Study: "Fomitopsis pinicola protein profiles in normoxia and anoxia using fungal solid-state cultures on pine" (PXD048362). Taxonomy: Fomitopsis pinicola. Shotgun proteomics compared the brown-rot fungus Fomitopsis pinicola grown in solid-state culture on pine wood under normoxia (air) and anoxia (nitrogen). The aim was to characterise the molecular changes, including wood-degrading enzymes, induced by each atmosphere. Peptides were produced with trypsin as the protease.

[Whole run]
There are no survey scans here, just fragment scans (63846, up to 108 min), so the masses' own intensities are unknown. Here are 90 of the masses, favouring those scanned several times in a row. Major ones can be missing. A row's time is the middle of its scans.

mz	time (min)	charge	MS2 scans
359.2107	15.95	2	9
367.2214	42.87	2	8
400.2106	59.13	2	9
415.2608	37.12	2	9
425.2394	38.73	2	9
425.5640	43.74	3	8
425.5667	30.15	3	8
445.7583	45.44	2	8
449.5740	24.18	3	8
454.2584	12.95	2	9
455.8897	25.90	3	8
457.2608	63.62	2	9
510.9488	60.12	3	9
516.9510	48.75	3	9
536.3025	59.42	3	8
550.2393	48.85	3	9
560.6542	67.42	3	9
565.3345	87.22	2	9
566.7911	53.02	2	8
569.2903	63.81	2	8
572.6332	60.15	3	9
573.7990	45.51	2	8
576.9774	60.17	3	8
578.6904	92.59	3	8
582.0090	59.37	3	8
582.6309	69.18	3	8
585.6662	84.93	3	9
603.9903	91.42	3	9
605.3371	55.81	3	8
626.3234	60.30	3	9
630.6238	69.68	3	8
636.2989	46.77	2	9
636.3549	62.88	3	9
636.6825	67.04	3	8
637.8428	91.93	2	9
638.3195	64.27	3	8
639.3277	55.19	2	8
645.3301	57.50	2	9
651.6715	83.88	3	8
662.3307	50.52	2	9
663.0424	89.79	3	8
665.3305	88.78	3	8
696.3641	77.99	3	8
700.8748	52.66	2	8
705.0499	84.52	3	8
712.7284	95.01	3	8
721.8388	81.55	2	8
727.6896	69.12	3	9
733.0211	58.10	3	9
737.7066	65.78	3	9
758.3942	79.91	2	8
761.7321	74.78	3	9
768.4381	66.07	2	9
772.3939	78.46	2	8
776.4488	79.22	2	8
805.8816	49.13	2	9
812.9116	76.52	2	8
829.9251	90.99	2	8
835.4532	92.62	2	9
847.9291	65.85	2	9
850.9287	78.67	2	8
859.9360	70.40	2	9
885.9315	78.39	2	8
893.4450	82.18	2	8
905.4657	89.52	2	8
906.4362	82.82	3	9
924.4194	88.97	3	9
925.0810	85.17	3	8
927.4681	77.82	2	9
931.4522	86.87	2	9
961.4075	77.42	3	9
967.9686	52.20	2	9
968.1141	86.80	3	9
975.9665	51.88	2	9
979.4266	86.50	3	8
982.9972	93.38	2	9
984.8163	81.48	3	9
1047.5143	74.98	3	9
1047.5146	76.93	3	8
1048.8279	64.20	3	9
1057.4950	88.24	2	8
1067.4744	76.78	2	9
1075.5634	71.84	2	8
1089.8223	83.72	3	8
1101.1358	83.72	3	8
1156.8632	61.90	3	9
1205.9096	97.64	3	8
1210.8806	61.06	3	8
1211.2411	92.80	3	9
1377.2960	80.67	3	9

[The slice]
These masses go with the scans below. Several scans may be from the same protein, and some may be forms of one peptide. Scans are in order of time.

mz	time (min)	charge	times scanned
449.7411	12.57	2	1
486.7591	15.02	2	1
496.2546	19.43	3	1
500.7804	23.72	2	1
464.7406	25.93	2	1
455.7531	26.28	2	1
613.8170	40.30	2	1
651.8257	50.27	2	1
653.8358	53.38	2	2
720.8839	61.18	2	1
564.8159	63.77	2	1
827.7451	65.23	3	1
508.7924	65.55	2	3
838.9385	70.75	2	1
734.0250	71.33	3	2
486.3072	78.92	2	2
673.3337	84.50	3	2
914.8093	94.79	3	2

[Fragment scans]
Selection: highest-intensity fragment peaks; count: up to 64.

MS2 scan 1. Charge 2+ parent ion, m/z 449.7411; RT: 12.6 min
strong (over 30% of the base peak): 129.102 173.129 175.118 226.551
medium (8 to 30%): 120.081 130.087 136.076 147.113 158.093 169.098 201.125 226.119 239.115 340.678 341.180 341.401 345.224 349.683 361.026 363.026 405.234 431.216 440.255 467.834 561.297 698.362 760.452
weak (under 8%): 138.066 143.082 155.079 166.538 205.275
First choice: SIHTDGIR
Reliability: 65%
Protein: Fatty acid synthase subunit alpha (FOMPIDRAFT_96274, S8EEG1, Fomitopsis schrenkii), if the peptide is right
Fragment matches: 175.118 [y1] | 173.129 [a2] | 698.362 [y6] | 349.683 [y6^2+] | 345.224 [y3] | 158.093 [y1-NH3] | 561.297 [y5] | 340.678 [y6-H2O^2+] | 201.125 [b2]

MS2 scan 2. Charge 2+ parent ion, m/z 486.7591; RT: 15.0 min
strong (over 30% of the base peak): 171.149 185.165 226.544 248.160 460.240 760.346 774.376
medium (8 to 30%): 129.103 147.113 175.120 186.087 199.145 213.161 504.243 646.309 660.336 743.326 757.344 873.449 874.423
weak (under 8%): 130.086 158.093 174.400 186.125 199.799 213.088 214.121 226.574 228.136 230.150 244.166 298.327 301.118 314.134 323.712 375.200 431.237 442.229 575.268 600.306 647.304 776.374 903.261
First choice: VVNGVEAER
Reliability: 99%
Protein: Fatty acid synthase subunit alpha (FOMPIDRAFT_96274, S8EEG1, Fomitopsis schrenkii)
Fragment matches: 774.376 [y7] | 171.149 [a2] | 660.336 [y6] | 873.449 [y8] | 175.120 [y1] | 199.145 [b2] | 504.243 [y4] | 757.344 [y7-NH3] | 375.200 [y3] | 158.093 [y1-NH3]
Likely interfering peptide: VINADPDTK, charge 2, m/z 486.75; its peaks: 147.113 [y1] | 213.161 [b2] | 248.160 [y2] | 460.240 [y4] | 575.268 [y5] | 646.309 [y6] | 760.346 [y7]

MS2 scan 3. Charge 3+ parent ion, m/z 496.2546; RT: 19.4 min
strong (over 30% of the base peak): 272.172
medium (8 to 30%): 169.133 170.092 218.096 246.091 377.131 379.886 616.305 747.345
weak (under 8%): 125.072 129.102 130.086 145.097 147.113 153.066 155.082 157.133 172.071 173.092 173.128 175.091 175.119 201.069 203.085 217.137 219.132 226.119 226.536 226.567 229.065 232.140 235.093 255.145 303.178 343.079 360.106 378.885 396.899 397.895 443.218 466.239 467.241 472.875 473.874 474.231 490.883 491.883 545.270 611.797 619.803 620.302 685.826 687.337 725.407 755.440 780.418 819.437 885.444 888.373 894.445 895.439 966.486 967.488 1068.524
First choice: IADVEQEAARQEK
Reliability: 60%
Protein: Fatty acid synthase subunit alpha (FOMPIDRAFT_96274, S8EEG1, Fomitopsis schrenkii), if the peptide is right
Fragment matches: 147.113 [y1] | 157.133 [a2] | 129.102 [y1-H2O] | 687.337 [y12^2+] | 130.086 [y1-NH3]
Likely interfering peptide: NMMAASDPR, charge 2, m/z 496.72; its peaks: 175.119 [y1] | 246.091 [b2] | 272.172 [y2] | 377.131 [b3] | 474.231 [y4] | 545.270 [y5] | 616.305 [y6] | 747.345 [y7]

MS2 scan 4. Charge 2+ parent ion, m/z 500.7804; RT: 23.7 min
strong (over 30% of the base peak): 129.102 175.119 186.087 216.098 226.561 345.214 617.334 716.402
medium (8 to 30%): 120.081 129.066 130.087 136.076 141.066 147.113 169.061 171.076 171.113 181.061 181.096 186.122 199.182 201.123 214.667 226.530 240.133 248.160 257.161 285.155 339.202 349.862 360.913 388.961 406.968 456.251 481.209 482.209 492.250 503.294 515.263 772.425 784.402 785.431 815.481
First choice: ANVVNLQSR
Reliability: 99%
Protein: Fatty acid synthase subunit alpha (FOMPIDRAFT_96274, S8EEG1, Fomitopsis schrenkii)
Fragment matches: 186.087 [b2] | 617.334 [y5] | 716.402 [y6] | 175.119 [y1] | 815.481 [y7] | 285.155 [b3] | 456.251 [y8-H2O^2+] | 503.294 [y4] | 169.061 [b2-NH3] | 257.161 [a3]

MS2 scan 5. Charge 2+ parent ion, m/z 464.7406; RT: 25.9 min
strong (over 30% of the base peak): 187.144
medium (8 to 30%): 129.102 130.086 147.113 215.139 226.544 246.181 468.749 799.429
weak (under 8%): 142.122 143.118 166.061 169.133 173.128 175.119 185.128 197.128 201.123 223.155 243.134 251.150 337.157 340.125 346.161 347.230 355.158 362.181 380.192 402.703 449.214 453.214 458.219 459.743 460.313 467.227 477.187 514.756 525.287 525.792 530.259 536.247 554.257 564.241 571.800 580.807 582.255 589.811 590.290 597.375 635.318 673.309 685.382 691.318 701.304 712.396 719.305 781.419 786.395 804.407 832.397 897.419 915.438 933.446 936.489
First choice: IHESSEVK
Reliability: 85%
Protein: Fatty acid hydroxylase domain-containing protein (DAEQUDRAFT_688586, A0A165RGW4, Daedalea quercina)
Fragment matches: 147.113 [y1] | 129.102 [y1-H2O] | 130.086 [y1-NH3] | 246.181 [y2] | 449.214 [b4-H2O] | 251.150 [b2] | 380.192 [b3] | 467.227 [b4] | 362.181 [b3-H2O] | 536.247 [b5-H2O] | 554.257 [b5] | 223.155 [a2]
Likely interfering peptide: TIELHSDHLTVK, charge 3, m/z 464.92; its peaks: 215.139 [b2] | 347.230 [y3] | 460.313 [y4] | 597.375 [y5] | 712.396 [y6] | 799.429 [y7] | 933.446 [b8] | 936.489 [y8]

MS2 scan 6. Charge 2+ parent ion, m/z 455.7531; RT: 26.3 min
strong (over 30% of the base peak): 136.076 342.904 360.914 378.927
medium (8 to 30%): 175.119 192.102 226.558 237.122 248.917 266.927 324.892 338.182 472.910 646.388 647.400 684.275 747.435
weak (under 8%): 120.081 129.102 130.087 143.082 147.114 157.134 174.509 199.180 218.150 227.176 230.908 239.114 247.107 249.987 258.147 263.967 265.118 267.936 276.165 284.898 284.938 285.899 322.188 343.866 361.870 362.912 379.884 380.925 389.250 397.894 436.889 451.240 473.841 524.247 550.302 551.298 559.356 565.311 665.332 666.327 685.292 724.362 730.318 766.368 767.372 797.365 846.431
First choice: YTSGLITR
Reliability: 90%
Protein: Fatty acid synthase subunit alpha (FOMPIDRAFT_96274, S8EEG1, Fomitopsis schrenkii)
Fragment matches: 136.076 [immonium Y] | 646.388 [y6] | 747.435 [y7] | 175.119 [y1] | 237.122 [a2] | 559.356 [y5] | 265.118 [b2] | 389.250 [y3] | 258.147 [internal SGL] | 247.107 [b2-H2O] | 276.165 [y2]

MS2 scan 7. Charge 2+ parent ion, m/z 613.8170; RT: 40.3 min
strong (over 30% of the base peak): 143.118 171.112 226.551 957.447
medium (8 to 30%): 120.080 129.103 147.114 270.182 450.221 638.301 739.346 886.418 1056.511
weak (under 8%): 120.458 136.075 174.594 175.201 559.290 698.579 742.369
First choice: GIVAFTSTSTDK
Reliability: 99%
Protein: Fatty acid synthase subunit alpha (FOMPIDRAFT_96274, S8EEG1, Fomitopsis schrenkii)
Fragment matches: 143.118 [a2] | 957.447 [y9] | 171.112 [b2] | 886.418 [y8] | 739.346 [y7] | 270.182 [b3] | 129.103 [y1-H2O] | 120.080 [immonium F] | 1056.511 [y10] | 638.301 [y6] | 147.114 [y1] | 450.221 [y4]

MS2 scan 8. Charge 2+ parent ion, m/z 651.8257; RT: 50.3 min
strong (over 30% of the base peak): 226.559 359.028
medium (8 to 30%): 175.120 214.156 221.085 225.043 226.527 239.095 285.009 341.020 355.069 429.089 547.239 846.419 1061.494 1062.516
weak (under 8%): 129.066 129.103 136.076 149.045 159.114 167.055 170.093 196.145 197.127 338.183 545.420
First choice: QISQWLENER
Reliability: 90%
Protein: Fatty acid synthase subunit alpha (FOMPIDRAFT_96274, S8EEG1, Fomitopsis schrenkii)
Fragment matches: 1061.494 [y8] | 214.156 [a2] | 547.239 [y4] | 846.419 [y6] | 175.120 [y1]

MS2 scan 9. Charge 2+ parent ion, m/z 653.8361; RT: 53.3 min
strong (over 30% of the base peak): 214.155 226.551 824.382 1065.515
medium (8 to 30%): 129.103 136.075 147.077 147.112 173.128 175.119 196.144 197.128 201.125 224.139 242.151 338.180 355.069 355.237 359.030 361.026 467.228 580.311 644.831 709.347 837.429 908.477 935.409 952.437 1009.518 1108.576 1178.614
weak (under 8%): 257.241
First choice: QLLQDEIEYR
Reliability: 99%
Protein: Fatty acid synthase subunit alpha (FOMPIDRAFT_96274, S8EEG1, Fomitopsis schrenkii)
Fragment matches: 1065.515 [y8] | 214.155 [a2] | 824.382 [y6] | 952.437 [y7] | 709.347 [y5] | 935.409 [y7-NH3] | 644.831 [parent-H2O^2+] | 242.151 [b2] | 224.139 [b2-H2O] | 580.311 [y4] | 136.075 [immonium Y] | 175.119 [y1] | 338.180 [y2] | 467.228 [y3] | 355.237 [b3] | 1178.614 [y9]

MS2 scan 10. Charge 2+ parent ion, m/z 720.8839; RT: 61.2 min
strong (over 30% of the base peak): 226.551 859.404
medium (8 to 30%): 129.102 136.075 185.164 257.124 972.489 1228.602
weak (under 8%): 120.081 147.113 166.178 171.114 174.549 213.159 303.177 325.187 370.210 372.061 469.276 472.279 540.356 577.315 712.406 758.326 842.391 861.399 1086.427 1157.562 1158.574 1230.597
First choice: LVAGQIPTGWDAGR
Reliability: 90%
Protein: Fatty acid synthase subunit alpha (FOMPIDRAFT_96274, S8EEG1, Fomitopsis schrenkii)
Fragment matches: 859.404 [y8] | 257.124 [internal AGQ] | 185.164 [a2] | 1228.602 [y12] | 972.489 [y9] | 213.159 [b2] | 1158.574 [y11 isotope] | 1157.562 [y11] | 469.276 [b5] | 303.177 [y3] | 370.210 [internal AGQI]

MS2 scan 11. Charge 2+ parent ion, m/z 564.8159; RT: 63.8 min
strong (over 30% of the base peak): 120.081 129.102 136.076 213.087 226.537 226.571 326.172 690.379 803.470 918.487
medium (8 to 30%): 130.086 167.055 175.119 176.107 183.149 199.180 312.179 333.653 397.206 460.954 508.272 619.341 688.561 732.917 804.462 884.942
First choice: LPDLAEITTR
Reliability: 99%
Protein: Fatty acid synthase subunit alpha (FOMPIDRAFT_96274, S8EEG1, Fomitopsis schrenkii)
Fragment matches: 918.487 [y8] | 690.379 [y6] | 803.470 [y7] | 326.172 [b3] | 175.119 [y1] | 508.272 [y9^2+] | 619.341 [y5] | 397.206 [internal PDLA] | 183.149 [a2]

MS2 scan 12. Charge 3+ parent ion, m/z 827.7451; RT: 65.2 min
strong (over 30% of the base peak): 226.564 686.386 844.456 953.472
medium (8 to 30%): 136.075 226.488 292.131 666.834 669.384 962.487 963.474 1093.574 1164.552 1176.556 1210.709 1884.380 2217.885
First choice: KLEAYVEEMASGDTISAPSNIQK
Reliability: 60%
Protein: Fatty acid synthase subunit alpha (FOMPIDRAFT_96274, S8EEG1, Fomitopsis schrenkii), if the peptide is right
Fragment matches: 844.456 [y8] | 686.386 [y6] | 136.075 [immonium Y] | 962.487 [b8] | 1164.552 [b10]

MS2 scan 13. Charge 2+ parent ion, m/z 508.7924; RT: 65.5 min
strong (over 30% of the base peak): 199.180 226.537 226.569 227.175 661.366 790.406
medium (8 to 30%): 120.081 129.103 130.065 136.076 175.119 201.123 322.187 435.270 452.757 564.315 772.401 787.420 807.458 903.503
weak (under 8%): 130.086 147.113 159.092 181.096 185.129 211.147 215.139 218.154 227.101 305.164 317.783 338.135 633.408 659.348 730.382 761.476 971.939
First choice: LIEPELFR
Reliability: 99%
Protein: Fatty acid synthase subunit alpha (FOMPIDRAFT_96274, S8EEG1, Fomitopsis schrenkii)
Fragment matches: 661.366 [y5] | 199.180 [a2] | 790.406 [y6] | 227.175 [b2] | 175.119 [y1] | 772.401 [y6-H2O] | 435.270 [y3] | 322.187 [y2] | 903.503 [y7] | 564.315 [y4] | 120.081 [immonium F] | 305.164 [y2-NH3] | 227.101 [internal EP]

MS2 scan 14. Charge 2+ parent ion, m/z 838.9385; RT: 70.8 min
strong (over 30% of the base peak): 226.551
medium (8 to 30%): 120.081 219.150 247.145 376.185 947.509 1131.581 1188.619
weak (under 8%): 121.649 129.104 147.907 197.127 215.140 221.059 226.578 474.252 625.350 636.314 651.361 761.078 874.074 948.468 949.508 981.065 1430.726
First choice: FVEIGPSPTLTGMATR
Reliability: 90%
Protein: Fatty acid synthase subunit alpha (FOMPIDRAFT_96274, S8EEG1, Fomitopsis schrenkii)
Fragment matches: 1188.619 [y12] | 1131.581 [y11] | 947.509 [y9] | 247.145 [b2] | 376.185 [b3] | 219.150 [a2] | 120.081 [immonium F] | 636.314 [y6] | 474.252 [y9^2+] | 1430.726 [y14] | 651.361 [y13^2+] | 215.140 [internal TL] | 197.127 [internal TL-H2O]

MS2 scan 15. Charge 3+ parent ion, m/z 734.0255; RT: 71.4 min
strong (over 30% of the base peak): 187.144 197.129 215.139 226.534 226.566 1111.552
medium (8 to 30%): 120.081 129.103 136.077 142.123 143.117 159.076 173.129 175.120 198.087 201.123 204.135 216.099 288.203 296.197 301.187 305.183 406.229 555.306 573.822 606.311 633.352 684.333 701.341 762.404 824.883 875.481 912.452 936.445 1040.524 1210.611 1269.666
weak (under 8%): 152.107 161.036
First choice: GTGLMDSTNIVAQEVESHGVR
Reliability: 99%
Protein: Fatty acid synthase subunit alpha (FOMPIDRAFT_96274, S8EEG1, Fomitopsis schrenkii)
Fragment matches: 1111.552 [y10] | 1210.611 [y11] | 198.087 [b3-H2O] | 175.120 [y1] | 1040.524 [y9] | 912.452 [y8] | 555.306 [y5] | 684.333 [y6] | 216.099 [b3] | 936.445 [y17^2+] | 159.076 [b2]

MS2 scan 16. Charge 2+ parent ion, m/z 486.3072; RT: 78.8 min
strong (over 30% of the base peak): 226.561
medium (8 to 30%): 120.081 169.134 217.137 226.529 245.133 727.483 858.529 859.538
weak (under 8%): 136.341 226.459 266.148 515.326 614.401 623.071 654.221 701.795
First choice: IMLVNLLR
Reliability: 99%
Protein: Fatty acid synthase subunit alpha (FOMPIDRAFT_96274, S8EEG1, Fomitopsis schrenkii)
Fragment matches: 727.483 [y6] | 217.137 [a2] | 245.133 [b2] | 859.538 [y7 isotope] | 858.529 [y7] | 614.401 [y5] | 515.326 [y4]

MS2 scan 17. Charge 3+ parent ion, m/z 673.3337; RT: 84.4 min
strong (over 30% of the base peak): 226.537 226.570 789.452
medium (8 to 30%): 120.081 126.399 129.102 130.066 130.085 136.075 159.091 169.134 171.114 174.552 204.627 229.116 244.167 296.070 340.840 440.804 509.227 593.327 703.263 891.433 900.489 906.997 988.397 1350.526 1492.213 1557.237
First choice: EHGDTYLDGIQPVFDALK
Reliability: 60%
Protein: Fatty acid synthase subunit alpha (FOMPIDRAFT_96274, S8EEG1, Fomitopsis schrenkii), if the peptide is right
Fragment matches: 789.452 [y7] | 120.081 [immonium F] | 129.102 [y1-H2O] | 703.263 [b6] | 988.397 [b9] | 136.075 [immonium Y] | 900.489 [y8-NH3] | 593.327 [y5] | 130.085 [y1-NH3]

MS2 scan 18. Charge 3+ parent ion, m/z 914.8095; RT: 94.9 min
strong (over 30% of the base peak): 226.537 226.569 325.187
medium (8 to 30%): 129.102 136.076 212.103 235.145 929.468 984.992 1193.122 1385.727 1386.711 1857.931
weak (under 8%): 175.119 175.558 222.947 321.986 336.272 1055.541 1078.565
First choice: YVPNLVAQPFEVSKDYVQLVYDR
Reliability: 60%
Protein: Fatty acid synthase subunit alpha (FOMPIDRAFT_96274, S8EEG1, Fomitopsis schrenkii), if the peptide is right
Fragment matches: 325.187 [internal PNL] | 929.468 [y15^2+] | 136.076 [immonium Y] | 235.145 [a2] | 984.992 [y16-NH3^2+] | 1857.931 [y15] | 1385.727 [y11] | 175.119 [y1] | 1055.541 [y8] | 1078.565 [y18^2+]

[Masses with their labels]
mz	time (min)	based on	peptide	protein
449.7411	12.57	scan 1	SIHTDGIR (uncertain)	Fatty acid synthase subunit alpha (S8EEG1), if the peptide is right
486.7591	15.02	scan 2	VVNGVEAER	Fatty acid synthase subunit alpha (S8EEG1)
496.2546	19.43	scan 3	IADVEQEAARQEK (uncertain)	Fatty acid synthase subunit alpha (S8EEG1), if the peptide is right
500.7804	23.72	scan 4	ANVVNLQSR	Fatty acid synthase subunit alpha (S8EEG1)
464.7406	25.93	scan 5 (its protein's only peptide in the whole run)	IHESSEVK	Fatty acid hydroxylase domain-containing protein (A0A165RGW4) (rests on one peptide)
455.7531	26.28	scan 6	YTSGLITR	Fatty acid synthase subunit alpha (S8EEG1)
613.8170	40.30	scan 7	GIVAFTSTSTDK	Fatty acid synthase subunit alpha (S8EEG1)
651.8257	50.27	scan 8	QISQWLENER	Fatty acid synthase subunit alpha (S8EEG1)
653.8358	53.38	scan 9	QLLQDEIEYR	Fatty acid synthase subunit alpha (S8EEG1)
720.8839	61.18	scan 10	LVAGQIPTGWDAGR	Fatty acid synthase subunit alpha (S8EEG1)
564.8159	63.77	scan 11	LPDLAEITTR	Fatty acid synthase subunit alpha (S8EEG1)
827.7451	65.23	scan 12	KLEAYVEEMASGDTISAPSNIQK (uncertain)	Fatty acid synthase subunit alpha (S8EEG1), if the peptide is right
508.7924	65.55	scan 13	LIEPELFR	Fatty acid synthase subunit alpha (S8EEG1)
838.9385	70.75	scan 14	FVEIGPSPTLTGMATR	Fatty acid synthase subunit alpha (S8EEG1)
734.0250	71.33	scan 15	GTGLMDSTNIVAQEVESHGVR	Fatty acid synthase subunit alpha (S8EEG1)
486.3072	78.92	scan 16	IMLVNLLR	Fatty acid synthase subunit alpha (S8EEG1)
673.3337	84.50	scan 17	EHGDTYLDGIQPVFDALK (uncertain)	Fatty acid synthase subunit alpha (S8EEG1), if the peptide is right
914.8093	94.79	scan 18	YVPNLVAQPFEVSKDYVQLVYDR (uncertain)	Fatty acid synthase subunit alpha (S8EEG1), if the peptide is right

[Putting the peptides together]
- Scans 2, 4, 6, 7, 8, 9, 10, 11, 13, 14, 15 and 16: 12 peptides of Fatty acid synthase subunit alpha (FOMPIDRAFT_96274, S8EEG1, Fomitopsis schrenkii). These scans cover residues 2113-2128, 2289-2296, 2428-2436, 2833-2840, 2913-2933, 2972-2981, 3006-3014, 3143-3150, 3221-3234, 3439-3450 and 3493-3512 of its 3919 residues. Scans 1, 3, 12, 17 and 18 may belong here too.